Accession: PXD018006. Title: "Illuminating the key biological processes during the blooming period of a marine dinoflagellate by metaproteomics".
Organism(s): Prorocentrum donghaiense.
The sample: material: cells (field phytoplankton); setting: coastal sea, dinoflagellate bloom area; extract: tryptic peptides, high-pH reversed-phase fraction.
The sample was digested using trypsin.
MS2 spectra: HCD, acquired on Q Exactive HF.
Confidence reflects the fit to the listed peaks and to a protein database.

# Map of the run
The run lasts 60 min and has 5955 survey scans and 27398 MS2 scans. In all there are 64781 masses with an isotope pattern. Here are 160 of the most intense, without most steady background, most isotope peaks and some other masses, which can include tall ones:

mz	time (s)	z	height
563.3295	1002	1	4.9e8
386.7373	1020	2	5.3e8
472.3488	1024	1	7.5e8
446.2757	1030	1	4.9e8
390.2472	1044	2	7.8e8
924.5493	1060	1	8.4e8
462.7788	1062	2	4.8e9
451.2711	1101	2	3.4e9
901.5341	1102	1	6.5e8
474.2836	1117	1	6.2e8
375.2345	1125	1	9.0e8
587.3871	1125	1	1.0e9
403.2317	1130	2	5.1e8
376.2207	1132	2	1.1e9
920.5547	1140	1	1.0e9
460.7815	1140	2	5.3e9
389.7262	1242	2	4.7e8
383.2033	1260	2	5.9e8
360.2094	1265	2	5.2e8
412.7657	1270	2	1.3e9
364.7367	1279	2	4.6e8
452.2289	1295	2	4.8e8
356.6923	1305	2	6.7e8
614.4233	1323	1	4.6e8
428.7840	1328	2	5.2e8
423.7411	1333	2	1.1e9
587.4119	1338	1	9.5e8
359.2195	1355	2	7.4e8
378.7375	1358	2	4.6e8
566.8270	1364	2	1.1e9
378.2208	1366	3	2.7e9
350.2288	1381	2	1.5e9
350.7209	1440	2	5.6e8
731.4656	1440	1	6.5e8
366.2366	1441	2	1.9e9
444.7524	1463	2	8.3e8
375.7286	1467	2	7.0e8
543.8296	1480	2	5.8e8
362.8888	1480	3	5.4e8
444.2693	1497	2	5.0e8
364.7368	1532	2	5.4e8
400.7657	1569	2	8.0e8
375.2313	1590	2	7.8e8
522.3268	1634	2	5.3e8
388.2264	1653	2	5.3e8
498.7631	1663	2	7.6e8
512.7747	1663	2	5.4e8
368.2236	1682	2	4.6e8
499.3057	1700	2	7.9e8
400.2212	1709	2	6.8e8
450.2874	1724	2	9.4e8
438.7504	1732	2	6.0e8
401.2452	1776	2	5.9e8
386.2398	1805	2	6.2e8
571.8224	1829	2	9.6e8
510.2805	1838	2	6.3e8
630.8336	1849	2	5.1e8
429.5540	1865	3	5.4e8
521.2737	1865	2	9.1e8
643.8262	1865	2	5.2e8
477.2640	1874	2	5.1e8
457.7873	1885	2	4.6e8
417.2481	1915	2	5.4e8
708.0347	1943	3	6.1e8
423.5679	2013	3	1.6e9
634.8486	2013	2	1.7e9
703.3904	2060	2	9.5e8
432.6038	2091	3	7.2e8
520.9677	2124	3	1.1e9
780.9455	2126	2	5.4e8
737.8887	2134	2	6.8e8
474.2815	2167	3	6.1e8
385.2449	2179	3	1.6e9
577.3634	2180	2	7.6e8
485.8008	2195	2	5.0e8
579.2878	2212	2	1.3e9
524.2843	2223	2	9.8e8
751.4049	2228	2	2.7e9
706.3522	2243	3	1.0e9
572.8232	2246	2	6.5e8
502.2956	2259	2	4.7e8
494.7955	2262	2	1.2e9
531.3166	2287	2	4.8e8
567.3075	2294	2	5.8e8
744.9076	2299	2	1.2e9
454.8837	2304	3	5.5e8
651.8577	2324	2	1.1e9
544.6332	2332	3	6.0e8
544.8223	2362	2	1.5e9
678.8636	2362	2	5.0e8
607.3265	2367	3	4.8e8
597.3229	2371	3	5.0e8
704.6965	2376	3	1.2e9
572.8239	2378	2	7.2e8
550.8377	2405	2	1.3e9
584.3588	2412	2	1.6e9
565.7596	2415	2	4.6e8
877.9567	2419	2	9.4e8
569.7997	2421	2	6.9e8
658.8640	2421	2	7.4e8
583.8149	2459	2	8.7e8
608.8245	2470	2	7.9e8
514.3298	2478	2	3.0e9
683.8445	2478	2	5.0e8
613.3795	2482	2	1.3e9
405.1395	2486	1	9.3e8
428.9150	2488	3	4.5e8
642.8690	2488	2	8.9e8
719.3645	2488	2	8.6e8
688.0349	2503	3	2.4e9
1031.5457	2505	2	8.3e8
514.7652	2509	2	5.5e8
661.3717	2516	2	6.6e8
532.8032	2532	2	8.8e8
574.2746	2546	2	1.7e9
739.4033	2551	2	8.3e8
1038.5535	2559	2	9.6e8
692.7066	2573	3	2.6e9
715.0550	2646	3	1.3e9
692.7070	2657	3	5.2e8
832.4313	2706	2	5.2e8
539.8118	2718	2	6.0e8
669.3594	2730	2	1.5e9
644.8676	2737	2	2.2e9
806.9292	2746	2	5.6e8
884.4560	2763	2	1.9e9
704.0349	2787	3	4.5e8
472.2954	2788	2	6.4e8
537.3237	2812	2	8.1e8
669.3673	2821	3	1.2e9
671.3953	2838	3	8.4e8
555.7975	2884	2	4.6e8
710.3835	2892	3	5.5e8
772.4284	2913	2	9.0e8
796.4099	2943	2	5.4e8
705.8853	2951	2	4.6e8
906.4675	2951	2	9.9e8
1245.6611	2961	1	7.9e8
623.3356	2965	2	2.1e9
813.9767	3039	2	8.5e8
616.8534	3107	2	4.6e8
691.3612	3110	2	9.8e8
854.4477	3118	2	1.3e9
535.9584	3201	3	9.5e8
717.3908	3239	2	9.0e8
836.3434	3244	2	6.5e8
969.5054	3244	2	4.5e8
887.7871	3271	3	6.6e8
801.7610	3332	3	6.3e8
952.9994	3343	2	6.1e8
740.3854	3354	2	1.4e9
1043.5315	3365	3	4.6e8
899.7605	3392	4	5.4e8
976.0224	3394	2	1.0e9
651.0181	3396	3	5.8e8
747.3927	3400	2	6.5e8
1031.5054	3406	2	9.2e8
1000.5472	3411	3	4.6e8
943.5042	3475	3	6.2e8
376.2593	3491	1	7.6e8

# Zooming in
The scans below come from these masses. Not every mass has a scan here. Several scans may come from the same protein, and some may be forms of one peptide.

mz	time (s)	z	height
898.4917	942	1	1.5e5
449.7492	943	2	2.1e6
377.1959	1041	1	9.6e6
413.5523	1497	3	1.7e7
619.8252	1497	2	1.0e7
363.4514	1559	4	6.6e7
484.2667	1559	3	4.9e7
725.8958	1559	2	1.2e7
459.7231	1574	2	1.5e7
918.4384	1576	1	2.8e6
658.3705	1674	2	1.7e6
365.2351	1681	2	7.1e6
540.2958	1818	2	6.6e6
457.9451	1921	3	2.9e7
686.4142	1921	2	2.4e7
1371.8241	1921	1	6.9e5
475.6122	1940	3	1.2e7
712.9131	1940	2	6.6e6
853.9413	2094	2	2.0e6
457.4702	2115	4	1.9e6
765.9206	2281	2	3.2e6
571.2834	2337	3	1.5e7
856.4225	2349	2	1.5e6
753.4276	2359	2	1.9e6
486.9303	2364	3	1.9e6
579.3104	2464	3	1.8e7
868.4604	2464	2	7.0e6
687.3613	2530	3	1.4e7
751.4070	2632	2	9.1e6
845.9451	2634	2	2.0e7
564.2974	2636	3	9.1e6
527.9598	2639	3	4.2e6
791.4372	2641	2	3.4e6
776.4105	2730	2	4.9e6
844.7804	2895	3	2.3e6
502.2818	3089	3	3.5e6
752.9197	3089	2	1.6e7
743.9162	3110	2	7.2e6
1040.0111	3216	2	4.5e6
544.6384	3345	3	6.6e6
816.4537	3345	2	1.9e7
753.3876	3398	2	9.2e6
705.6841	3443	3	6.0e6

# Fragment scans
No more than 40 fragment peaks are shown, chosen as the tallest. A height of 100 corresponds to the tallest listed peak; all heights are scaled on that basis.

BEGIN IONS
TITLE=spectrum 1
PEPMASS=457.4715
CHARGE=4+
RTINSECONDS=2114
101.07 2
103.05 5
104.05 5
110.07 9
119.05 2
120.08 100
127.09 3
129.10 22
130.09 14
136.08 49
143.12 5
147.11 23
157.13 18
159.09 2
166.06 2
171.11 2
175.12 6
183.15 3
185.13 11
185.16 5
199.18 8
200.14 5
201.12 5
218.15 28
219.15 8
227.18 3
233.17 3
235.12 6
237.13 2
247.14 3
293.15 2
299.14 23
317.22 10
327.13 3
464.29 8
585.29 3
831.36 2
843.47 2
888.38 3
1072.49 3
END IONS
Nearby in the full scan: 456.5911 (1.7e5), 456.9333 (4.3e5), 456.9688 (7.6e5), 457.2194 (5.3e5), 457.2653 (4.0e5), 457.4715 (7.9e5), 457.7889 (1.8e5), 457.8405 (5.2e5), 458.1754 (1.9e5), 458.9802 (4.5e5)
Candidate sequences:
  YYPHVHNMDGFFVAK as its M+2 isotope, probability 90%
Annotated peaks: 120.08: immonium F | 136.08: immonium Y | 218.15: y2 | 147.11: y1 | 299.14: a2 | 129.10: y1-H2O | 130.09: y1-NH3 | 317.22: y3 | 110.07: immonium H | 464.29: y4 | 219.15: internal FV-CO | 235.12: internal PH | 200.14: y2-H2O | 143.12: internal VA-CO | 201.12: y2-NH3 | 104.05: immonium M | 247.14: internal FV | 327.13: b2 | 585.29: internal PHVHN | 237.13: internal HV | 171.11: internal VA | 831.36: b14-NH3(2+)

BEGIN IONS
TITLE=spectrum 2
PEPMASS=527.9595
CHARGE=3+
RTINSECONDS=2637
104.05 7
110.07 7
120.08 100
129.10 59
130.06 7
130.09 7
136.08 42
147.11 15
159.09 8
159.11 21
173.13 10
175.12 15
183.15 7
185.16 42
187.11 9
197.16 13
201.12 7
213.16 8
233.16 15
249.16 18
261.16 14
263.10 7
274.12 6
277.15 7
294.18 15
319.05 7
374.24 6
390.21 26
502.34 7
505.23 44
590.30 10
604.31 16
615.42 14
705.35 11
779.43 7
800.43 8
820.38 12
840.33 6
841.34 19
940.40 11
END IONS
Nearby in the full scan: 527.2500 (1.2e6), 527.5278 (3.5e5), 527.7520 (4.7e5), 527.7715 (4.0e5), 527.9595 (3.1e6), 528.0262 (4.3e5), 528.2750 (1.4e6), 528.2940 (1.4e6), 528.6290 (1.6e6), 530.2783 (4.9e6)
Candidate sequences:
  KIIFLFDTVDQSR, probability 99%
Annotated peaks: 120.08: immonium F | 505.23: y4 | 390.21: y3 | 604.31: y5 | 175.12: y1 | 615.42: b5 | 820.38: y7 | 705.35: y6 | 502.34: b4 | 374.24: internal IIF

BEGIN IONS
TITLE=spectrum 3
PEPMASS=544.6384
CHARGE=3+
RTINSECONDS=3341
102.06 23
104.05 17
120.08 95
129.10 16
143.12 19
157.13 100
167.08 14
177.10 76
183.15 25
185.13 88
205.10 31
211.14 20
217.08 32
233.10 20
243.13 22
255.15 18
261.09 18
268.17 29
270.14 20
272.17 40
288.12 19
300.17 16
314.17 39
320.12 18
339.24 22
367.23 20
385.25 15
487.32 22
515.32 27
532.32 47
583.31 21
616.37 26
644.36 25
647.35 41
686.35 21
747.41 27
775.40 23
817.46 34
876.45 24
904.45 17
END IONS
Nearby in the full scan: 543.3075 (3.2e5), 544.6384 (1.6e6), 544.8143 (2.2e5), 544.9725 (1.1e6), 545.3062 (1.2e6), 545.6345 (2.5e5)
Candidate sequences:
  SSLIESVVGLDFLPR, probability 90%
Annotated peaks: 120.08: immonium F | 532.32: y4 | 647.35: y5 | 272.17: y2 | 817.46: y7 | 102.06: immonium E | 270.14: b3-H2O | 255.15: y2-NH3 | 385.25: y3

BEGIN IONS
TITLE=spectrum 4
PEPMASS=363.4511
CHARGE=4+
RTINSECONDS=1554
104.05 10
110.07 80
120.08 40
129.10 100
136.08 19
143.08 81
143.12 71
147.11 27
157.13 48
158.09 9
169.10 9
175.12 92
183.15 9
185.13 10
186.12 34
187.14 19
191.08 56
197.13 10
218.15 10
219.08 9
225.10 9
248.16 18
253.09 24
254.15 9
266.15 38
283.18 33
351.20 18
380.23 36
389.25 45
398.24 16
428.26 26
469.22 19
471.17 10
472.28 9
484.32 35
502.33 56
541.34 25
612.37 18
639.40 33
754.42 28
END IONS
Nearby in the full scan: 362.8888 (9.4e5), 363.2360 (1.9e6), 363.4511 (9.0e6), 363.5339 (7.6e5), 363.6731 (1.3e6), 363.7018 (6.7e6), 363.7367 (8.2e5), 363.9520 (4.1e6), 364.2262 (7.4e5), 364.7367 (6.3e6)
Candidate sequences:
  GKPPVSMDHLTIR, probability 99%
Annotated peaks: 175.12: y1 | 110.07: immonium H | 502.33: y4 | 191.08: internal SM-CO | 389.25: y3 | 266.15: b3-NH3 | 380.23: b4 | 484.32: y4-H2O | 186.12: b2 | 283.18: b3 | 639.40: y5 | 754.42: y6 | 253.09: internal DH | 197.13: internal PV | 471.17: internal SMDH | 104.05: immonium M | 158.09: y1-NH3 | 225.10: internal DH-CO | 219.08: internal SM | 169.10: b2-NH3

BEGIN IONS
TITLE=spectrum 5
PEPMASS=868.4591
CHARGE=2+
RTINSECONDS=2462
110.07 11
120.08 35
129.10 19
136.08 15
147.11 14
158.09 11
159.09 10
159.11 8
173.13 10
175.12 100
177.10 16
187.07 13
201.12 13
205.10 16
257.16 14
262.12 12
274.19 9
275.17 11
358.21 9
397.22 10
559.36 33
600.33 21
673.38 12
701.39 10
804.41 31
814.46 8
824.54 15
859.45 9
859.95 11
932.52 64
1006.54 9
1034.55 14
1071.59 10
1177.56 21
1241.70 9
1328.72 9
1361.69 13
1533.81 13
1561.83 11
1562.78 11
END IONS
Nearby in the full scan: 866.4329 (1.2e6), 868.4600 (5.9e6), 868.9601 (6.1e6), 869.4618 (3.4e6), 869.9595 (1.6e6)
Candidate sequences:
  GFGESGLRPFELATVR, probability 99%
Annotated peaks: 175.12: y1 | 932.52: y8 | 120.08: immonium F | 559.36: y5 | 804.41: b8 | 1177.56: b11 | 177.10: a2 | 205.10: b2 | 257.16: y2-NH3 | 187.07: internal GE | 201.12: internal TV | 1361.69: b13 | 262.12: b3 | 673.38: y12(2+) | 859.95: parent-NH3(2+) | 158.09: y1-NH3 | 173.13: internal TV-CO | 1071.59: y9-NH3 | 1328.72: y12-NH3 | 274.19: y2 | 358.21: y3-NH3 | 859.45: parent-H2O(2+) | 1241.70: y11-NH3

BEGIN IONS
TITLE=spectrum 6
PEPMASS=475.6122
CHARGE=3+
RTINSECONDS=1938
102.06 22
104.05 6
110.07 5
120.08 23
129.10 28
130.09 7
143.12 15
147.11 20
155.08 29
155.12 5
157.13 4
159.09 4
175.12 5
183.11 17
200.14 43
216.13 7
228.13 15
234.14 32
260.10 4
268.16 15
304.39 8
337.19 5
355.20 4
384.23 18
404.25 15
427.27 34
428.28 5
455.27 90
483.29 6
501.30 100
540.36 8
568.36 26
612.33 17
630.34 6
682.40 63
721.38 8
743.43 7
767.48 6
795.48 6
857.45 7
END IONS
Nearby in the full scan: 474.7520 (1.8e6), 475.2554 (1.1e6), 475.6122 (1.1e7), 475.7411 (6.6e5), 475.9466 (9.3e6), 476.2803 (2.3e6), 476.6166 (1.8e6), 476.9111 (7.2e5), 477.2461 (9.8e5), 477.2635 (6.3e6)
Candidate sequences:
  RINALNLEPGLSK, probability 99%
Annotated peaks: 501.30: y5 | 455.27: b4 | 682.40: b6 | 200.14: internal IN-CO | 427.27: a4 | 234.14: y2 | 155.08: internal PG | 129.10: y1-H2O | 568.36: b5 | 102.06: immonium E | 147.11: y1 | 384.23: b3 | 612.33: y6-H2O | 268.16: internal PGL | 228.13: internal IN | 404.25: y4 | 540.36: a5 | 216.13: y2-H2O | 130.09: y1-NH3 | 743.43: y7 | 795.48: b7 | 483.29: y5-H2O | 630.34: y6 | 767.48: a7

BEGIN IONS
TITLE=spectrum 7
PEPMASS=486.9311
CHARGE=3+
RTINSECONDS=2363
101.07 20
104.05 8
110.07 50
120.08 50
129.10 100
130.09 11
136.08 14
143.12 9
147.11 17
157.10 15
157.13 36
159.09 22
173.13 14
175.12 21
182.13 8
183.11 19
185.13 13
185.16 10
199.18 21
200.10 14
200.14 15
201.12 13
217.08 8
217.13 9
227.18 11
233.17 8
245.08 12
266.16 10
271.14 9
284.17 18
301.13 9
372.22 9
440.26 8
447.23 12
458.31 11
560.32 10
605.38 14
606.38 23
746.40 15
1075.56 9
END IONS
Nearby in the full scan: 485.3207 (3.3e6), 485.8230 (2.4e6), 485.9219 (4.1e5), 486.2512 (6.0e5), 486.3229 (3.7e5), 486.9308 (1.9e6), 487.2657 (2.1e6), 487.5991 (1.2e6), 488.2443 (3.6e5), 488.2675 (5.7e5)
Candidate sequences:
  ALAQALVEMHFTK, probability 60%
Annotated peaks: 129.10: y1-H2O | 120.08: immonium F | 110.07: immonium H | 157.13: a2 | 101.07: immonium Q | 147.11: y1 | 185.13: b2 | 130.09: y1-NH3 | 271.14: internal AQA | 1075.56: y9 | 104.05: immonium M

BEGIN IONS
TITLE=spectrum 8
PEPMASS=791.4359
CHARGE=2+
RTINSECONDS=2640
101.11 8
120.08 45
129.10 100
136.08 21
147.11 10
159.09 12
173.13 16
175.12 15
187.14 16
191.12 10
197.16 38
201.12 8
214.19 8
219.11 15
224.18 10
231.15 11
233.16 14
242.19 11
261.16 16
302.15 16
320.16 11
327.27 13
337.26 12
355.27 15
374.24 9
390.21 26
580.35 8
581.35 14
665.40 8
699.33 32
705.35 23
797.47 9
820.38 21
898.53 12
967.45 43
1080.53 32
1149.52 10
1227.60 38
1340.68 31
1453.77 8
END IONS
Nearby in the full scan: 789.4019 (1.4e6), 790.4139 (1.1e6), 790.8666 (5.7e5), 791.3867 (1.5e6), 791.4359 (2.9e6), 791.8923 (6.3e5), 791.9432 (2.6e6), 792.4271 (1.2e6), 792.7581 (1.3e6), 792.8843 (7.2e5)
Same neutral mass as scan 2, at another charge and at about the same time. Shared peaks include scan 2's y1, y3, y6 and y7.
Candidate sequences:
  KIIFLFDTVDQSR, probability 99%
Annotated peaks: 120.08: immonium F | 967.45: y8 | 1227.60: y10 | 1080.53: y9 | 1340.68: y11 | 390.21: y3 | 705.35: y6 | 820.38: y7 | 173.13: internal TV-CO | 261.16: internal IF | 175.12: y1 | 355.27: b3 | 233.16: internal IF-CO | 327.27: a3 | 337.26: b3-H2O | 242.19: b2 | 224.18: b2-H2O | 374.24: internal IIF | 201.12: internal TV | 101.11: a1 | 214.19: a2 | 1453.77: y12

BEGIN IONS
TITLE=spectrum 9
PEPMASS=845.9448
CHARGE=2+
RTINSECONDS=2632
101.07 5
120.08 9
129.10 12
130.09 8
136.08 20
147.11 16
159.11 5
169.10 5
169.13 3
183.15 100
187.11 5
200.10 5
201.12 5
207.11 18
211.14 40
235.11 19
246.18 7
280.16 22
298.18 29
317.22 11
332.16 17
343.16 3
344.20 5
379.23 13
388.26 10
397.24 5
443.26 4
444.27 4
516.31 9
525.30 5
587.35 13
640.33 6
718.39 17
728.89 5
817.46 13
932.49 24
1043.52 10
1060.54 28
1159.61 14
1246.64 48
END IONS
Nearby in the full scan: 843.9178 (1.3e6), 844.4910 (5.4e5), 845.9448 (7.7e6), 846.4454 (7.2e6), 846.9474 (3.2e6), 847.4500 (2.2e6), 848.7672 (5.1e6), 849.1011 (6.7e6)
Candidate sequences:
  YAPISVQDVMAQAAVK, probability 99%
Annotated peaks: 183.15: internal PI-CO | 1246.64: y12 | 211.14: internal PI | 298.18: internal PIS | 1060.54: y10 | 932.49: y9 | 280.16: internal PIS-H2O | 136.08: immonium Y | 235.11: b2 | 207.11: a2 | 718.39: y7 | 332.16: b3 | 147.11: y1 | 1159.61: y11 | 587.35: y6 | 817.46: y8 | 129.10: y1-H2O | 317.22: y3 | 1043.52: y10-NH3 | 388.26: y4 | 516.31: y5 | 130.09: y1-NH3 | 246.18: y2 | 640.33: internal PISVQD | 169.10: internal AP | 159.11: internal SV-CO | 101.07: immonium Q | 397.24: internal PISV | 728.89: y14(2+) | 201.12: internal IS | 187.11: internal SV | 200.10: internal AQ | 525.30: internal PISVQ | 343.16: internal VQD

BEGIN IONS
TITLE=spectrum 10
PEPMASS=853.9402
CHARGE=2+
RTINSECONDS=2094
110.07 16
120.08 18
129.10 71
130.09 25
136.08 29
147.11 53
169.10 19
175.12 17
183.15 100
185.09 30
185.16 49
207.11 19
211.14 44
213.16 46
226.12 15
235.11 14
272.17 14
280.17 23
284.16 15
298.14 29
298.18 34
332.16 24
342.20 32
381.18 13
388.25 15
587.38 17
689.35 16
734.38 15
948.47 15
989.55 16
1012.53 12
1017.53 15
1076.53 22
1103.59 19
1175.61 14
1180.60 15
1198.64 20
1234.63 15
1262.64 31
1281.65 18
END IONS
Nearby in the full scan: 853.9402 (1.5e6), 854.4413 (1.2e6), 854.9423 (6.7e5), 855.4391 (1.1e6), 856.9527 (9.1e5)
Against scan 9, this peptide measures about 15.99 Da heavier. Shared peaks include scan 9's b2, b3, y1 and y4. Moved by the same mass: scan 9's y7 to 734.38, y9 to 948.47, y10 to 1076.53, y11 to 1175.61, y12 to 1262.64.
Candidate sequences:
  YAPISVQDVM[+15.9949]AQAAVK, probability 99%
Annotated peaks: 129.10: y1-H2O | 147.11: y1 | 298.18: internal PIS | 1262.64: y12 | 136.08: immonium Y | 130.09: y1-NH3 | 332.16: b3 | 280.17: internal PIS-H2O | 1076.53: y10 | 1198.64: y12-CH4SO | 207.11: a2 | 948.47: y9 | 388.25: y4 | 734.38: y7 | 235.11: b2 | 1175.61: y11 | 1012.53: y10-CH4SO

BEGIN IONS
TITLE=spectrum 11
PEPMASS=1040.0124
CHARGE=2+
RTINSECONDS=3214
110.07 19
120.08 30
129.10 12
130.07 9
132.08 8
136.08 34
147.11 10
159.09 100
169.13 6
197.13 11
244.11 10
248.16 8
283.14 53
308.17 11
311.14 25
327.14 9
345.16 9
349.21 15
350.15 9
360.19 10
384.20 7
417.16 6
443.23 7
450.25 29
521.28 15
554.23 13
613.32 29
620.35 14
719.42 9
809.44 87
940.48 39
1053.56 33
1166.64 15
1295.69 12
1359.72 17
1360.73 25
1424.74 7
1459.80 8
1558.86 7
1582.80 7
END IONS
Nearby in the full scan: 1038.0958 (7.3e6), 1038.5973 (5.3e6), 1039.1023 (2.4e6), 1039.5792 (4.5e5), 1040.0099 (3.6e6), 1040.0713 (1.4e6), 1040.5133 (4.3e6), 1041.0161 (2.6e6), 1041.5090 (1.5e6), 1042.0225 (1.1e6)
Candidate sequences:
  FYWGTEEILMPVYTTTK, probability 99%
Annotated peaks: 159.09: immonium W | 809.44: y7 | 283.14: a2 | 940.48: y8 | 136.08: immonium Y | 1053.56: y9 | 120.08: immonium F | 450.25: y4 | 613.32: y5 | 311.14: b2 | 1166.64: y10 | 349.21: y3 | 554.23: b4 | 1295.69: y11 | 129.10: y1-H2O | 197.13: internal PV | 244.11: internal WG | 147.11: y1 | 360.19: internal PVY | 345.16: internal WGT | 350.15: internal YW | 327.14: internal WGT-H2O | 248.16: y2 | 1582.80: y14 | 1424.74: y12 | 169.13: internal PV-CO | 417.16: internal GTEE

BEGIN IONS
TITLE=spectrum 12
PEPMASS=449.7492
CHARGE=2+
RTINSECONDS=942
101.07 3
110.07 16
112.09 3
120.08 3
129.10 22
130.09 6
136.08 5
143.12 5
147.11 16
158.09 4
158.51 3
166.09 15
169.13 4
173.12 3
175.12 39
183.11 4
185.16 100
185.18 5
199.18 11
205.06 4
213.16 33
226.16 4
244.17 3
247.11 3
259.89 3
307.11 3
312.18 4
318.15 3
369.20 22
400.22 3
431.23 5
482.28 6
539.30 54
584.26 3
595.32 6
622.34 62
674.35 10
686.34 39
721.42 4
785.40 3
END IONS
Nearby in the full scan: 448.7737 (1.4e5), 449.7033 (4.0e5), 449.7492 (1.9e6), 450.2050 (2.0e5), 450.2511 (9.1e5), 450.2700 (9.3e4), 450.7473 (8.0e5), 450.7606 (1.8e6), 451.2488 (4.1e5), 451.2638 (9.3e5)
Candidate sequences:
  LVM[+15.9949]GIGHR, probability 99%
Annotated peaks: 185.16: a2 | 622.34: y6-CH4SO | 539.30: y5 | 175.12: y1 | 686.34: y6 | 213.16: b2 | 369.20: y3 | 110.07: immonium H | 482.28: y4 | 312.18: y2 | 205.06: internal M[+15.9949]G | 158.09: y1-NH3 | 247.11: internal VM[+15.9949] | 112.09: immonium R-NH3 | 318.15: internal M[+15.9949]GI

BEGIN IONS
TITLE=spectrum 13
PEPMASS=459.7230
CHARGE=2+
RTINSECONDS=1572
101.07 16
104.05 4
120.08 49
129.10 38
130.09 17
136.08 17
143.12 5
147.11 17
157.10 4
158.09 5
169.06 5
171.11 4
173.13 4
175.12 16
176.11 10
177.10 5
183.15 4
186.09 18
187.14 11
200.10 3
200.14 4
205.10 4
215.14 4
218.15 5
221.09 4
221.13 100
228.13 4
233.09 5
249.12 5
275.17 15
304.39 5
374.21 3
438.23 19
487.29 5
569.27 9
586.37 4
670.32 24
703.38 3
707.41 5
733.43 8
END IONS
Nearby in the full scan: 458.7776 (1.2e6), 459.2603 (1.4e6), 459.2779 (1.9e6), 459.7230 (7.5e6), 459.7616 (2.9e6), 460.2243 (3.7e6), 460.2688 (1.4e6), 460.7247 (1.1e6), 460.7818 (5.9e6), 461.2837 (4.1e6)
Candidate sequences:
  TFTMYGAK, probability 99%
Annotated peaks: 221.13: a2 | 120.08: immonium F | 129.10: y1-H2O | 670.32: y6 | 438.23: y4 | 136.08: immonium Y | 130.09: y1-NH3 | 147.11: y1 | 275.17: y3 | 569.27: y5 | 218.15: y2 | 249.12: b2 | 233.09: internal TM | 221.09: internal YG | 205.10: internal TM-CO | 104.05: immonium M | 200.14: y2-H2O

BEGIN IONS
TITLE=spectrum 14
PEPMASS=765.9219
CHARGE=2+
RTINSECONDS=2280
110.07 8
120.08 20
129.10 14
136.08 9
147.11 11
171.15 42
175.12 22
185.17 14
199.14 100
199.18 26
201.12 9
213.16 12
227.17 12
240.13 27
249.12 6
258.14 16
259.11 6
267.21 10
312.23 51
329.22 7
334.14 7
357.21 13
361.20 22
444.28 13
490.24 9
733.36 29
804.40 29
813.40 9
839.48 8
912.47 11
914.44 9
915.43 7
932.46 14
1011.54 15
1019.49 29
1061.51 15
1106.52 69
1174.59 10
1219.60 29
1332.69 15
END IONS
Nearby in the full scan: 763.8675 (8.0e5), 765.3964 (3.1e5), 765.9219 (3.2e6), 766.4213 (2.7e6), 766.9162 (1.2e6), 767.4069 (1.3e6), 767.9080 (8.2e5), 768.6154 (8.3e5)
Candidate sequences:
  VVIISSQAGSVEWR, probability 90%
Annotated peaks: 199.14: b2 | 1106.52: y10 | 312.23: b3 | 171.15: a2 | 733.36: y6 | 1219.60: y11 | 1019.49: y9 | 804.40: y7 | 199.18: internal II-CO | 175.12: y1 | 361.20: y2 | 1332.69: y12 | 185.17: internal VI-CO | 932.46: y8 | 213.16: internal VI | 227.17: internal II | 490.24: y3 | 201.12: internal IS | 914.44: y8-H2O | 915.43: y8-NH3

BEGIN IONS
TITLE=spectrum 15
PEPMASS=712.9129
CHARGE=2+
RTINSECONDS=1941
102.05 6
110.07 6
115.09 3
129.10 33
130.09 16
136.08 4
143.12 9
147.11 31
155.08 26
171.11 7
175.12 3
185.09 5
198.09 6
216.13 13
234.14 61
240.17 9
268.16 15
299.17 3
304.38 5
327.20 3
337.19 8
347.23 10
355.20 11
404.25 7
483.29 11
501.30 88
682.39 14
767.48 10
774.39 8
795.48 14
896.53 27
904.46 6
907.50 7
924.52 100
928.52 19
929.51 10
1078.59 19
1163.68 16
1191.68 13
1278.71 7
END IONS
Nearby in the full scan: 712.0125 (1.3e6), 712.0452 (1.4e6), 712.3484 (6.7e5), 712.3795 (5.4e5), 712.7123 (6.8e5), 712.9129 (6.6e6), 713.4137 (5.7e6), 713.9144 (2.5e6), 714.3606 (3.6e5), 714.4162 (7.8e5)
Same neutral mass as scan 6, at another charge and at about the same time. Recurring here: that scan's b6, b7, y1, y2, y4 and y5.
Candidate sequences:
  RINALNLEPGLSK, probability 99%
Annotated peaks: 924.52: b8 | 501.30: y5 | 234.14: y2 | 129.10: y1-H2O | 147.11: y1 | 896.53: a8 | 155.08: internal PG | 1078.59: b10 | 1163.68: a11 | 130.09: y1-NH3 | 268.16: internal PGL | 795.48: b7 | 682.39: b6 | 216.13: y2-H2O | 1191.68: b11 | 355.20: internal PGLS | 483.29: y5-H2O | 767.48: a7 | 347.23: y3 | 143.12: internal GL-CO | 404.25: y4 | 1278.71: b12 | 171.11: internal GL | 907.50: b8-NH3 | 102.05: immonium E | 299.17: internal INA

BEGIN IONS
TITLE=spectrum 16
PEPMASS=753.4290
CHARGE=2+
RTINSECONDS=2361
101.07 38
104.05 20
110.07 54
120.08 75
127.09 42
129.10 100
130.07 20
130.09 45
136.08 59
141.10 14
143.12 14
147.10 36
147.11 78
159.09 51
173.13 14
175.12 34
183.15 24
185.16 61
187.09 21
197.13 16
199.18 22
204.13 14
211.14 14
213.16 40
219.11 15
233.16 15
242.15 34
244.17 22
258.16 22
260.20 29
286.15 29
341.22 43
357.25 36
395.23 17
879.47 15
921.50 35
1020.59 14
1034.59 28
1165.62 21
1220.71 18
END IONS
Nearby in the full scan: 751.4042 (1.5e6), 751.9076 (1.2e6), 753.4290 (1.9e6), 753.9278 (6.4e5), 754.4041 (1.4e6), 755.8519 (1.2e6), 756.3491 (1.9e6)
Candidate sequences:
  VWTVDAHGVLAPLK, probability 90%
Annotated peaks: 129.10: y1-H2O | 147.11: y1 | 110.07: immonium H | 159.09: immonium W | 130.09: y1-NH3 | 341.22: internal GVLA | 357.25: y3 | 260.20: y2 | 286.15: b2 | 258.16: a2 | 1220.71: y12 | 1020.59: y10

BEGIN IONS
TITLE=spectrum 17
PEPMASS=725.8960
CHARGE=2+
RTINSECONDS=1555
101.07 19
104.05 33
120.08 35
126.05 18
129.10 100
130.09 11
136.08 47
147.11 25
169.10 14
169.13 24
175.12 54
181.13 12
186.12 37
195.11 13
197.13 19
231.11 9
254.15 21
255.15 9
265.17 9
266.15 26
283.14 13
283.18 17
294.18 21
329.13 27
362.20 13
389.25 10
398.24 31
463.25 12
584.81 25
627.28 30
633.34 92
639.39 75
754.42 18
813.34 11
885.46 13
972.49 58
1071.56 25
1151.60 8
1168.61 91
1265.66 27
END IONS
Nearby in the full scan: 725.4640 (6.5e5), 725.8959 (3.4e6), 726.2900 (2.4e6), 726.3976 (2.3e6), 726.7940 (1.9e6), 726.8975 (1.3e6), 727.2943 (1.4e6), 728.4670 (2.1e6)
Same neutral mass as scan 4, at another charge and at about the same time. The peaks in common include scan 4's b2, b3, y1, y3, y5 and y6.
Candidate sequences:
  GKPPVSMDHLTIR, probability 99%
Annotated peaks: 633.34: y11(2+) | 1168.61: y10 | 639.39: y5 | 972.49: y8 | 175.12: y1 | 186.12: b2 | 104.05: immonium M | 627.28: internal PPVSMD | 1265.66: y11 | 266.15: b3-NH3 | 584.81: y10(2+) | 1071.56: y9 | 169.13: internal PV-CO | 294.18: internal PPV | 197.13: internal PV | 754.42: y6 | 283.18: b3 | 169.10: b2-NH3 | 195.11: internal PP | 885.46: y7 | 389.25: y3 | 265.17: b3-H2O

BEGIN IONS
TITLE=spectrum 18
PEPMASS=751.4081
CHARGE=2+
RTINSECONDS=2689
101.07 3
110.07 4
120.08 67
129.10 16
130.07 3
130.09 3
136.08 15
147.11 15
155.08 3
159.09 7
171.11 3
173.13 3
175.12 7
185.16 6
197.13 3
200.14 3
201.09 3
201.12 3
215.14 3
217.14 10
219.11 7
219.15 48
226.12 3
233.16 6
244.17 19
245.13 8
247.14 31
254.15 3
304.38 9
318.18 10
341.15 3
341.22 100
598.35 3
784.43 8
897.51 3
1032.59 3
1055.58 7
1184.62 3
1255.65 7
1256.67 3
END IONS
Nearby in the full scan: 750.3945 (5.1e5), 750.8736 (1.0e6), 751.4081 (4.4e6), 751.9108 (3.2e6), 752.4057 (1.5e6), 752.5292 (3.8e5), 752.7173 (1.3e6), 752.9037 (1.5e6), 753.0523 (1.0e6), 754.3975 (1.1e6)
Candidate sequences:
  VFAESALWSGLPPK, probability 99%
Annotated peaks: 341.22: y3 | 120.08: immonium F | 219.15: a2 | 247.14: b2 | 244.17: y2 | 129.10: y1-H2O | 147.11: y1 | 318.18: b3 | 784.43: y7 | 159.09: immonium W | 219.11: internal FA | 1055.58: y10 | 897.51: y8 | 171.11: internal GL | 130.09: y1-NH3 | 201.09: internal AE | 598.35: y6 | 1184.62: y11

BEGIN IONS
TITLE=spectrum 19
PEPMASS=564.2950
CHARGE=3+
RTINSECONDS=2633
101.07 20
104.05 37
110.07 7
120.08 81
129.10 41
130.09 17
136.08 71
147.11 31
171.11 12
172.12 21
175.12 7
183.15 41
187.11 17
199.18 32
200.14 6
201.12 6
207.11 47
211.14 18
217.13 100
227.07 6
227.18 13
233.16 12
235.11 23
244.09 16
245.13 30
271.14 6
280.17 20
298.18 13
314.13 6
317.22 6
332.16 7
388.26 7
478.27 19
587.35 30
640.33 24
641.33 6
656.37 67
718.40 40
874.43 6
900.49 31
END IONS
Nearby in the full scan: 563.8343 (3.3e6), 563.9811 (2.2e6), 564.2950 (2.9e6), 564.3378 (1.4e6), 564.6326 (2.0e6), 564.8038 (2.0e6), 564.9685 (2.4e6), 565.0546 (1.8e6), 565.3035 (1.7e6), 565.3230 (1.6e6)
Same neutral mass as scan 9, at another charge and at about the same time. Recurring here: scan 9's b2, b3, y1, y3, y4, y6 and y7.
Candidate sequences:
  YAPISVQDVMAQAAVK, probability 90%
Annotated peaks: 136.08: immonium Y | 207.11: a2 | 129.10: y1-H2O | 718.40: y7 | 104.05: immonium M | 147.11: y1 | 587.35: y6 | 640.33: internal PISVQD | 235.11: b2 | 101.07: immonium Q | 280.17: internal PIS-H2O | 130.09: y1-NH3 | 298.18: internal PIS | 388.26: y4 | 332.16: b3 | 317.22: y3 | 271.14: internal AQA | 874.43: b8

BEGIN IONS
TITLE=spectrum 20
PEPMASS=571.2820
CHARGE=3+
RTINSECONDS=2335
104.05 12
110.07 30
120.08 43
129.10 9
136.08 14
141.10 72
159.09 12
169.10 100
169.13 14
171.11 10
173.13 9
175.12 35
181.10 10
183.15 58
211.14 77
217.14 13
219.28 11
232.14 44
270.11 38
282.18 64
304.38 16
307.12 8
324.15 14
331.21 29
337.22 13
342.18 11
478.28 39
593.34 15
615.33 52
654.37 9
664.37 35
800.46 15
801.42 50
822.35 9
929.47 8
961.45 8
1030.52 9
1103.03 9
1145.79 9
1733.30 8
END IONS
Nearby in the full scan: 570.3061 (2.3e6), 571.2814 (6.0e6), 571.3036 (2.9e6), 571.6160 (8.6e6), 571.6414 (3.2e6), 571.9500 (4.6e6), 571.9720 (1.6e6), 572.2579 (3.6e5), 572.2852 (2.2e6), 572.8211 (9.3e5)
Candidate sequences:
  APLMPGDTQWHFVGR, probability 99%
Annotated peaks: 169.10: b2 | 211.14: internal PL | 141.10: a2 | 282.18: b3 | 183.15: internal PL-CO | 615.33: y5 | 801.42: y6 | 232.14: y2 | 120.08: immonium F | 478.28: y4 | 270.11: internal PGD | 175.12: y1 | 110.07: immonium H | 331.21: y3 | 324.15: internal WH | 159.09: immonium W | 104.05: immonium M | 342.18: internal PLM | 1030.52: y8 | 929.47: y7

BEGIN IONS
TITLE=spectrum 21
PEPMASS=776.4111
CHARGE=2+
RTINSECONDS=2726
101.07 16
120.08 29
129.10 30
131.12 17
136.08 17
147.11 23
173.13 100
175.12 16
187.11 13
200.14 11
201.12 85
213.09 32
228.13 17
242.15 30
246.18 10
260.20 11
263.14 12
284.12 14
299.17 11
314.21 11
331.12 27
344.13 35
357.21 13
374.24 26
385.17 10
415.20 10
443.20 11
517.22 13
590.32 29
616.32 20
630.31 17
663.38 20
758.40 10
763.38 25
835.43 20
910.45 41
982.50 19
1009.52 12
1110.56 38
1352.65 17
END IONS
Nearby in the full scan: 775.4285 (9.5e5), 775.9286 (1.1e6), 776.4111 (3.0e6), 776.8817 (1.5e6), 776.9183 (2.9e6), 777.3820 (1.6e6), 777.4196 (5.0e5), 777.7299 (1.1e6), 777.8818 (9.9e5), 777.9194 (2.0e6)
Candidate sequences:
  TVLQGAFGDFGNVVK, probability 99%
Annotated peaks: 173.13: a2 | 201.12: b2 | 1110.56: y11 | 129.10: y1-H2O | 120.08: immonium F | 147.11: y1 | 835.43: y8 | 663.38: y6 | 982.50: y9 | 101.07: immonium Q | 299.17: internal LQG | 314.21: b3 | 246.18: y2

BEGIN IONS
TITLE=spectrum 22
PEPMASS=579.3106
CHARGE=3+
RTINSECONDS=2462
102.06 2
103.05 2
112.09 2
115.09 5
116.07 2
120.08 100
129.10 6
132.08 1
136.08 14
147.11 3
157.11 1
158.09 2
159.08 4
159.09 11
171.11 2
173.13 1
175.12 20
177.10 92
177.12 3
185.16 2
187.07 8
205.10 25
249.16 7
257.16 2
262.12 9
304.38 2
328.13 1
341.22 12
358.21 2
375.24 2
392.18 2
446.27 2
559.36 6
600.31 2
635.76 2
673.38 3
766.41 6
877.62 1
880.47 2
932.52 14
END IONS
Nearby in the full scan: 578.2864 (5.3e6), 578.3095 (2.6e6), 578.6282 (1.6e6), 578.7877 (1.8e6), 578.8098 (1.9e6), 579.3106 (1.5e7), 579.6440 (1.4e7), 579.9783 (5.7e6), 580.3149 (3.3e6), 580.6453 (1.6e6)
The same neutral mass as scan 5, at another charge and at about the same time. The peaks in common include scan 5's b2, b3, y1, y5, y8 and y12(2+).
Candidate sequences:
  GFGESGLRPFELATVR, probability 99%
Annotated peaks: 120.08: immonium F | 177.10: a2 | 205.10: b2 | 175.12: y1 | 932.52: y8 | 262.12: b3 | 187.07: internal GE | 766.41: y14(2+) | 559.36: y5 | 159.08: internal GE-CO | 673.38: y12(2+) | 358.21: y3-NH3 | 102.06: immonium E | 446.27: y4 | 375.24: y3 | 112.09: immonium R-NH3 | 158.09: y1-NH3 | 257.16: y2-NH3 | 171.11: internal GL | 157.11: y1-H2O

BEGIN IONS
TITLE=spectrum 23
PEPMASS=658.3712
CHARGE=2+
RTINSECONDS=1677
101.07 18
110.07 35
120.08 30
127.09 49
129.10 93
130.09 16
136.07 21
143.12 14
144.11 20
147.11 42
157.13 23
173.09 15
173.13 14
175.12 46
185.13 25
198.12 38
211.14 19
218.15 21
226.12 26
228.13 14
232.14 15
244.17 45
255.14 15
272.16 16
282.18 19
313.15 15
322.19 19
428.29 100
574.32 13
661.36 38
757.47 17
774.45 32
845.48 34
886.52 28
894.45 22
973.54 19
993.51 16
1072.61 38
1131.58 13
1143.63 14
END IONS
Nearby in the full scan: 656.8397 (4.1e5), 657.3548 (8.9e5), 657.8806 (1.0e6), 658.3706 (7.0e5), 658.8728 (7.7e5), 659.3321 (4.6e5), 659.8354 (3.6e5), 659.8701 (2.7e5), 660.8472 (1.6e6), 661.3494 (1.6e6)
Candidate sequences:
  IASAQALSGTGALR, probability 75%
Annotated peaks: 175.12: y1 | 244.17: a3 | 661.36: y7 | 845.48: y9 | 774.45: y8 | 185.13: b2 | 157.13: a2 | 973.54: y10 | 101.07: immonium Q

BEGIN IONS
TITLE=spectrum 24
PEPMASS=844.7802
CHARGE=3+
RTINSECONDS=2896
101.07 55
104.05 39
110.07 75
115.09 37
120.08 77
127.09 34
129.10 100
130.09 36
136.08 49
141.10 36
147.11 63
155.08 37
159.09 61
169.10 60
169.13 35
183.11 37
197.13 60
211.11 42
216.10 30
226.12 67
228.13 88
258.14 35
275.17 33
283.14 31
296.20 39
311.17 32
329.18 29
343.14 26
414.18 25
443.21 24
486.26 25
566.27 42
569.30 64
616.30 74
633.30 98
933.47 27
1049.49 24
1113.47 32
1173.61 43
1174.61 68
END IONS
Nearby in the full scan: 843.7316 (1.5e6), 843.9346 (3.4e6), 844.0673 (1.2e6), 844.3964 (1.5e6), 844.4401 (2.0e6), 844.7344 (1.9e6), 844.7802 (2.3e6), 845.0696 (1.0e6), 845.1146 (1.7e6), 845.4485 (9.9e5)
Candidate sequences:
  LNTATFPVVYKDQFYQDLLQK as its M+1 isotope, probability 60%
Annotated peaks: 129.10: y1-H2O | 228.13: b2 | 120.08: immonium F | 147.11: y1 | 101.07: immonium Q | 136.08: immonium Y | 211.11: b2-NH3 | 296.20: internal PVV | 130.09: y1-NH3 | 258.14: y2-NH3 | 275.17: y2 | 311.17: b3-H2O | 329.18: b3

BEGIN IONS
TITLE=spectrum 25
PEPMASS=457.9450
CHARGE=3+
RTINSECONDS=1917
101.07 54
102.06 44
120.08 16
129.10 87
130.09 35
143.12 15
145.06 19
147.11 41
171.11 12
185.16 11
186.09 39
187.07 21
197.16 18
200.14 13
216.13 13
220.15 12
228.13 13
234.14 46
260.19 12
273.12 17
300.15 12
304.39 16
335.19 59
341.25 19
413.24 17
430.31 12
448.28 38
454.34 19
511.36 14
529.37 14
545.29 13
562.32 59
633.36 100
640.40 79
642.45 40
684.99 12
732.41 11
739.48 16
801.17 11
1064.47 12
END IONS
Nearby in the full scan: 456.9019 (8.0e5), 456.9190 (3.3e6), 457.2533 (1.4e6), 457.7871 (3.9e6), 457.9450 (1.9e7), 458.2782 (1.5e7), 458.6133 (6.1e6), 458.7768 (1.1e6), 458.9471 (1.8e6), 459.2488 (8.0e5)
Candidate sequences:
  KVIIGEVANLTSK, probability 99%
Annotated peaks: 633.36: y6 | 129.10: y1-H2O | 640.40: b6 | 335.19: y3 | 562.32: y5 | 234.14: y2 | 102.06: immonium E | 147.11: y1 | 186.09: internal AN | 448.28: y4 | 130.09: y1-NH3 | 187.07: internal GE | 341.25: b3 | 454.34: b4 | 413.24: internal IIGE | 143.12: internal IG-CO | 511.36: b5 | 545.29: y5-NH3 | 200.14: internal NL-CO | 216.13: y2-H2O | 228.13: internal NL | 171.11: internal IG | 300.15: internal IGE

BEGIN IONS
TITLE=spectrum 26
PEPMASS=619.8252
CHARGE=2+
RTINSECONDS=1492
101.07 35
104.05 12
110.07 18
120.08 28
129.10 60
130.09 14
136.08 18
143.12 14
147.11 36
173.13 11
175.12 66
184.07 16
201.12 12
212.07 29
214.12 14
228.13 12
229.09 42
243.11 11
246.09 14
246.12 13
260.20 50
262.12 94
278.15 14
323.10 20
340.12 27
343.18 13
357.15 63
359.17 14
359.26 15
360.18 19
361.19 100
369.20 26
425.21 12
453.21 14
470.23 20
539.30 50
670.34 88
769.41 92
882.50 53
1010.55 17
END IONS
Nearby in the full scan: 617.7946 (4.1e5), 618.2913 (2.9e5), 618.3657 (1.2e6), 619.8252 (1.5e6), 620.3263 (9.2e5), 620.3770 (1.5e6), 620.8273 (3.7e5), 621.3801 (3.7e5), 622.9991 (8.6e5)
Relative to scan 12, this peptide measures about 340.15 Da heavier. Recurring here: scan 12's y1, y3 and y5.
Candidate sequences:
  NNQLVMGIGHR, probability 99%
Annotated peaks: 769.41: y7 | 670.34: y6 | 175.12: y1 | 357.15: b3 | 882.50: y8 | 539.30: y5 | 229.09: b2 | 101.07: immonium Q | 212.07: b2-NH3 | 340.12: b3-NH3 | 369.20: y3 | 470.23: b4 | 110.07: immonium H | 1010.55: y9 | 453.21: b4-NH3 | 359.17: internal MGIG | 228.13: internal GIG | 104.05: immonium M | 243.11: internal NQ

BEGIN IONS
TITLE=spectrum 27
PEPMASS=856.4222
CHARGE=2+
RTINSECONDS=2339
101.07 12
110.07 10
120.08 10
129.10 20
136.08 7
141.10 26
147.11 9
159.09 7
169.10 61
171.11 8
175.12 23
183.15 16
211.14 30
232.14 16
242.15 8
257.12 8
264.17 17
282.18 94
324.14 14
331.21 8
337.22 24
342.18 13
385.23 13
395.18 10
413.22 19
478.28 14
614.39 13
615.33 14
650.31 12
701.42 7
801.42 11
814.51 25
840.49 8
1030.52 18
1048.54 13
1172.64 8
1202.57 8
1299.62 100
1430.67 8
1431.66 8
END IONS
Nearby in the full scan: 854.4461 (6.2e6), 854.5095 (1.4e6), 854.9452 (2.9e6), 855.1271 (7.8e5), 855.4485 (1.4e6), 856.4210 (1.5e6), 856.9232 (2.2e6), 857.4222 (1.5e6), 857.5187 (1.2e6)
The same neutral mass as scan 20, at another charge and at about the same time. Shared peaks include that scan's b2, b3, y1, y2, y3, y4, y5 and y8.
Candidate sequences:
  APLMPGDTQWHFVGR, probability 99%
Annotated peaks: 1299.62: y11 | 282.18: b3 | 169.10: b2 | 211.14: internal PL | 141.10: a2 | 175.12: y1 | 413.22: b4 | 1030.52: y8 | 264.17: b3-H2O | 183.15: internal PL-CO | 232.14: y2 | 324.14: internal WH | 615.33: y5 | 478.28: y4 | 342.18: internal PLM | 385.23: a4 | 650.31: y11(2+) | 101.07: immonium Q | 110.07: immonium H | 120.08: immonium F | 331.21: y3 | 1202.57: y10 | 1430.67: y12 | 159.09: immonium W

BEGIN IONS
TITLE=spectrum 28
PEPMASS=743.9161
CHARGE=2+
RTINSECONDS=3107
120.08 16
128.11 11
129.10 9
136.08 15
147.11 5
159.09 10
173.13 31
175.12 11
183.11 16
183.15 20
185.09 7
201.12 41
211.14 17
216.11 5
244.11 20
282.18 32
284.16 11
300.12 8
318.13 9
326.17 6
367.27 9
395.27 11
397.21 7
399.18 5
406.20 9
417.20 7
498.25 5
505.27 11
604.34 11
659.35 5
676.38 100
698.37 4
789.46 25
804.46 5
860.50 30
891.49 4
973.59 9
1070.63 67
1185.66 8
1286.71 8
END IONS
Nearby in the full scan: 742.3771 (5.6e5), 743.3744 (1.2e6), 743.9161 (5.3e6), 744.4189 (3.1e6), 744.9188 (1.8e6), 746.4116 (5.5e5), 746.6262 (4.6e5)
Candidate sequences:
  VTTDPLAIPFSIGR, probability 99%
Annotated peaks: 676.38: y6 | 1070.63: y10 | 201.12: b2 | 282.18: internal PLA | 173.13: a2 | 860.50: y8 | 789.46: y7 | 183.15: internal PL-CO | 211.14: internal PL | 120.08: immonium F | 183.11: b2-H2O | 284.16: b3-H2O | 175.12: y1 | 395.27: internal PLAI | 973.59: y9 | 318.13: internal TTD | 300.12: internal TTD-H2O | 1185.66: y11 | 1286.71: y12 | 417.20: b4 | 397.21: internal DPLA | 326.17: internal DPL | 399.18: b4-H2O | 659.35: y6-NH3 | 698.37: b7

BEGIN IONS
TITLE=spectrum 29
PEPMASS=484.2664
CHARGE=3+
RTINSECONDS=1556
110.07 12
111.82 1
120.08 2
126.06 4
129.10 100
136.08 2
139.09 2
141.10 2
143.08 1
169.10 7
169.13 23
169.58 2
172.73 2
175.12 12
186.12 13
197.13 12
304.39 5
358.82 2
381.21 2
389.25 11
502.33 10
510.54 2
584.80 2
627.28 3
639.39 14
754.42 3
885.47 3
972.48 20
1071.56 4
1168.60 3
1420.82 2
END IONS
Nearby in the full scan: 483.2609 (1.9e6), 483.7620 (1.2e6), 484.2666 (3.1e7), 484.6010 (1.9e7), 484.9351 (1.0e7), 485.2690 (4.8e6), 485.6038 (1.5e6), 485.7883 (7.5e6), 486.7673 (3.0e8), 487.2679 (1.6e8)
Same neutral mass as scan 17, in a different charge state and at about the same time. The peaks in common include scan 17's y3, y5, y6, y7, y8, y9, y10 and y10(2+).
Candidate sequences:
  GKPPVSMDHLTIR, probability 99%
Annotated peaks: 169.13: internal PV-CO | 972.48: y8 | 639.39: y5 | 186.12: b2 | 197.13: internal PV | 110.07: immonium H | 175.12: y1 | 389.25: y3 | 502.33: y4 | 169.10: b2-NH3 | 1071.56: y9 | 754.42: y6 | 627.28: internal PPVSMD | 885.47: y7 | 1168.60: y10 | 381.21: internal PPVS | 584.80: y10(2+)

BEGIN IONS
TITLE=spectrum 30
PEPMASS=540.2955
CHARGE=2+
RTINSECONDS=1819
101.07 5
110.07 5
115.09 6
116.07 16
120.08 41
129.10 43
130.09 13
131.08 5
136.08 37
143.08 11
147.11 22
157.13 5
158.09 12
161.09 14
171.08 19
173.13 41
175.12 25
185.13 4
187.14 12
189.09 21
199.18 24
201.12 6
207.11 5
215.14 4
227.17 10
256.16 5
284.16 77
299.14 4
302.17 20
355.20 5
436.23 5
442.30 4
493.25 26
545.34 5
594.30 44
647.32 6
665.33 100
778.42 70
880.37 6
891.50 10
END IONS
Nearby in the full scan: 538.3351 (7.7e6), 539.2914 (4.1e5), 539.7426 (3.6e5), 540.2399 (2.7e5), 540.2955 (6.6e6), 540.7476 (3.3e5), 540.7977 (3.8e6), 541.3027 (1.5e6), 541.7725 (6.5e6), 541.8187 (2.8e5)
Candidate sequences:
  STIIATGGFGR, probability 99%
Annotated peaks: 665.33: y7 | 284.16: b3-H2O | 778.42: y8 | 594.30: y6 | 120.08: immonium F | 493.25: y5 | 175.12: y1 | 199.18: internal II-CO | 189.09: b2 | 302.17: b3 | 171.08: b2-H2O | 161.09: a2 | 158.09: y1-NH3 | 187.14: internal TI-CO | 891.50: y9 | 227.17: internal II | 647.32: y7-H2O | 157.13: internal IA-CO | 436.23: y4 | 185.13: internal IA | 215.14: internal TI

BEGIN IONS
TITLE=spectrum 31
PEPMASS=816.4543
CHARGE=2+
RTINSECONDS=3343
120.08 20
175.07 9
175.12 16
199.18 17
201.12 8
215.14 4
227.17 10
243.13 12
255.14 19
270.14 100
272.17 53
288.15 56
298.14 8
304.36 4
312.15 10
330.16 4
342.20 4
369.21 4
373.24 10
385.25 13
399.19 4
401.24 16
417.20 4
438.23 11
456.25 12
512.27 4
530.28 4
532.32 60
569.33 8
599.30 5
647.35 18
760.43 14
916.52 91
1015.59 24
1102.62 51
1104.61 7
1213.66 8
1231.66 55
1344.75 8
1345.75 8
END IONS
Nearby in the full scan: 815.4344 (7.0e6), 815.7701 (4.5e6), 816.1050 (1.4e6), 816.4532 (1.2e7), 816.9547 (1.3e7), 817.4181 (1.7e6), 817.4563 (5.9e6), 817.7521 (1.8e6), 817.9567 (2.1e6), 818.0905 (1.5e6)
Same neutral mass as scan 3, in a different charge state and at about the same time. The peaks in common include that scan's y2, y3, y4 and y5.
Candidate sequences:
  SSLIESVVGLDFLPR, probability 99%
Annotated peaks: 270.14: b3-H2O | 916.52: y8 | 532.32: y4 | 288.15: b3 | 1231.66: y11 | 272.17: y2 | 1102.62: y10 | 1015.59: y9 | 120.08: immonium F | 255.14: y2-NH3 | 647.35: y5 | 199.18: internal LI-CO | 175.12: y1 | 401.24: b4 | 760.43: y6 | 385.25: y3 | 243.13: internal IE | 312.15: internal IES-H2O | 227.17: internal LI | 373.24: a4 | 175.07: b2 | 1345.75: y12 iso1 | 1213.66: y11-H2O | 201.12: internal SL | 1344.75: y12 | 599.30: b6-H2O | 215.14: internal IE-CO | 512.27: b5-H2O | 530.28: b5 | 330.16: internal IES

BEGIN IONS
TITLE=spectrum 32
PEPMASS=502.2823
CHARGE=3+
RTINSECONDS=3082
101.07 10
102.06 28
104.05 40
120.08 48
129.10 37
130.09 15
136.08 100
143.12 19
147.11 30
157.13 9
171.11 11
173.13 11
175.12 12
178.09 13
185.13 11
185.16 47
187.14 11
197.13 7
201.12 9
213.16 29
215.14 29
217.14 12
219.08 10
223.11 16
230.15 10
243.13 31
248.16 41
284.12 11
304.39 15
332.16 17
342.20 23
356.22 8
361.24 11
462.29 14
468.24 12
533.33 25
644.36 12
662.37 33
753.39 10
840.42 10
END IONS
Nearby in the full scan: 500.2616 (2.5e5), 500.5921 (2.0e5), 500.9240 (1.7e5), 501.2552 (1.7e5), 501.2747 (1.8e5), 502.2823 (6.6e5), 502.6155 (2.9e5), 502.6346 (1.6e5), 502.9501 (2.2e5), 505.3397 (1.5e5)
Candidate sequences:
  VLELMSGLEATITK, probability 99%
Annotated peaks: 185.16: a2 | 248.16: y2 | 104.05: immonium M | 129.10: y1-H2O | 662.37: y6 | 147.11: y1 | 213.16: b2 | 102.06: immonium E | 533.33: y5 | 342.20: b3 | 332.16: internal LMS | 130.09: y1-NH3 | 462.29: y4 | 644.36: y6-H2O | 361.24: y3 | 230.15: y2-H2O | 356.22: internal LEL

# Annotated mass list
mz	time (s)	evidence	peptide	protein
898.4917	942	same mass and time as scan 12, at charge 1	LVM[+15.9949]GIGHR	ATP-citrate synthase (A0ABN9QJ18)
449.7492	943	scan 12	LVM[+15.9949]GIGHR	ATP-citrate synthase (A0ABN9QJ18)
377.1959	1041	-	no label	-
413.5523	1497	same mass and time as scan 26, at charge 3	NNQLVMGIGHR	ATP-citrate synthase (A0ABN9QJ18)
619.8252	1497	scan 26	NNQLVMGIGHR	ATP-citrate synthase (A0ABN9QJ18)
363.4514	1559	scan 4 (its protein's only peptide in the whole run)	GKPPVSMDHLTIR	Sm domain-containing protein (A0ABN9UIC6) (rests on one peptide)
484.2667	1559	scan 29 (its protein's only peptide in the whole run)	GKPPVSMDHLTIR	Sm domain-containing protein (A0ABN9UIC6) (rests on one peptide)
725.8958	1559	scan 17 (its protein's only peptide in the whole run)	GKPPVSMDHLTIR	Sm domain-containing protein (A0ABN9UIC6) (rests on one peptide)
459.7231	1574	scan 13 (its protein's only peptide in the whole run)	TFTMYGAK	a variant or close relative of Kinesin-like protein (A0ABN9R5T4) (rests on one peptide)
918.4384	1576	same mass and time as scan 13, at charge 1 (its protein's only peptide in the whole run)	TFTMYGAK	a variant or close relative of Kinesin-like protein (A0ABN9R5T4) (rests on one peptide)
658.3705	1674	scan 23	IASAQALSGTGALR (uncertain)	-
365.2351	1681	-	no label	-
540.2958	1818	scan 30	STIIATGGFGR	FAD-dependent oxidoreductase 2 FAD-binding domain-containing protein (A0ABN9XPX0)
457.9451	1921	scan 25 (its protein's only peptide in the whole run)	KVIIGEVANLTSK	Uncharacterized protein (A0ABN9RVA1) (rests on one peptide)
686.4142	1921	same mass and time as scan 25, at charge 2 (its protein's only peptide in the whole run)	KVIIGEVANLTSK	Uncharacterized protein (A0ABN9RVA1) (rests on one peptide)
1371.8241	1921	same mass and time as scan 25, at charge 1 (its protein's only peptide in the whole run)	KVIIGEVANLTSK	Uncharacterized protein (A0ABN9RVA1) (rests on one peptide)
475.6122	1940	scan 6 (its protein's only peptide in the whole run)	RINALNLEPGLSK	Uncharacterized protein (A0ABN9RUF8) (rests on one peptide)
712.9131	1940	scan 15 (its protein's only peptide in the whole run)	RINALNLEPGLSK	Uncharacterized protein (A0ABN9RUF8) (rests on one peptide)
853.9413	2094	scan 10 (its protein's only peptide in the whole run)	YAPISVQDVM[+15.9949]AQAAVK	ATP-grasp domain-containing protein (A0ABN9PN23) (rests on one peptide)
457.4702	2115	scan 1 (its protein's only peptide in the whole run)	YYPHVHNMDGFFVAK as its M+2 isotope	SAM-dependent MTase RsmB/NOP-type domain-containing protein (A0ABN9Q3M5) (rests on one peptide)
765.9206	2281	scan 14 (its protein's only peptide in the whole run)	VVIISSQAGSVEWR	Uncharacterized protein (A0ABN9PFY8) (rests on one peptide)
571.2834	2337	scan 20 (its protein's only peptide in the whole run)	APLMPGDTQWHFVGR	Alanine racemase N-terminal domain-containing protein (A0ABN9RQ58) (rests on one peptide)
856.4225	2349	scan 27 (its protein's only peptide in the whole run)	APLMPGDTQWHFVGR	Alanine racemase N-terminal domain-containing protein (A0ABN9RQ58) (rests on one peptide)
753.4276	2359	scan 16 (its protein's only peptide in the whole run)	VWTVDAHGVLAPLK	Uncharacterized protein (A0ABN9PD43) (rests on one peptide)
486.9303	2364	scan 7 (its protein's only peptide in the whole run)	ALAQALVEMHFTK (uncertain)	cGMP-dependent protein kinase (A0ABN9VBC0), if the peptide is right (rests on one peptide)
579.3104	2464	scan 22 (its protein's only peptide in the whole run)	GFGESGLRPFELATVR	Uncharacterized protein (A0ABN9VRW7) (rests on one peptide)
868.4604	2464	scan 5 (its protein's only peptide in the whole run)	GFGESGLRPFELATVR	Uncharacterized protein (A0ABN9VRW7) (rests on one peptide)
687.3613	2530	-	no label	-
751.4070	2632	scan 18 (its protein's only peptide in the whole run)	VFAESALWSGLPPK	V-type proton ATPase subunit C (A0ABN9QF19) (rests on one peptide)
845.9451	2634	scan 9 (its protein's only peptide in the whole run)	YAPISVQDVMAQAAVK	ATP-grasp domain-containing protein (A0ABN9PN23) (rests on one peptide)
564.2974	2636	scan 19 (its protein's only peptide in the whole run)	YAPISVQDVMAQAAVK	ATP-grasp domain-containing protein (A0ABN9PN23) (rests on one peptide)
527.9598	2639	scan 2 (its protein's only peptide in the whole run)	KIIFLFDTVDQSR	Phosphoribosyltransferase domain-containing protein (A0ABN9UB89) (rests on one peptide)
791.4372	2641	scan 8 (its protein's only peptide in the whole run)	KIIFLFDTVDQSR	Phosphoribosyltransferase domain-containing protein (A0ABN9UB89) (rests on one peptide)
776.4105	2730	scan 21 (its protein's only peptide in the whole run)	TVLQGAFGDFGNVVK	RRM domain-containing protein (A0ABN9QDE3) (rests on one peptide)
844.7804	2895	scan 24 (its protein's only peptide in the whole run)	LNTATFPVVYKDQFYQDLLQK as its M+1 isotope (uncertain)	N-acetyltransferase domain-containing protein (A0ABN9VX50), if the peptide is right (rests on one peptide)
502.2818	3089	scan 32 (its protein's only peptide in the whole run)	VLELMSGLEATITK	a variant or close relative of Uncharacterized protein (A0ABN9YHM8) (rests on one peptide)
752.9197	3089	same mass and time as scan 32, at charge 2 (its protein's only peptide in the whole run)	VLELMSGLEATITK	a variant or close relative of Uncharacterized protein (A0ABN9YHM8) (rests on one peptide)
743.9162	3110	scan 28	VTTDPLAIPFSIGR	Phospholipid/glycerol acyltransferase domain-containing protein (A0ABN9PRX4)
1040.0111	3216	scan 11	FYWGTEEILMPVYTTTK	ATP-citrate synthase (A0ABN9QJ18)
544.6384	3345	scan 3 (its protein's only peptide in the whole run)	SSLIESVVGLDFLPR	Dynamin-type G domain-containing protein (A0ABN9PYD6) (rests on one peptide)
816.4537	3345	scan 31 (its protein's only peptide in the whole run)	SSLIESVVGLDFLPR	Dynamin-type G domain-containing protein (A0ABN9PYD6) (rests on one peptide)
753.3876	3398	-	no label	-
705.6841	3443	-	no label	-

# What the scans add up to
- Scans 11, 12 and 26: 3 peptides of ATP-citrate synthase (PCOR1329_LOCUS11703, A0ABN9QJ18, Prorocentrum cordatum). These scans cover residues 524-540 and 949-959 of its 1084 residues.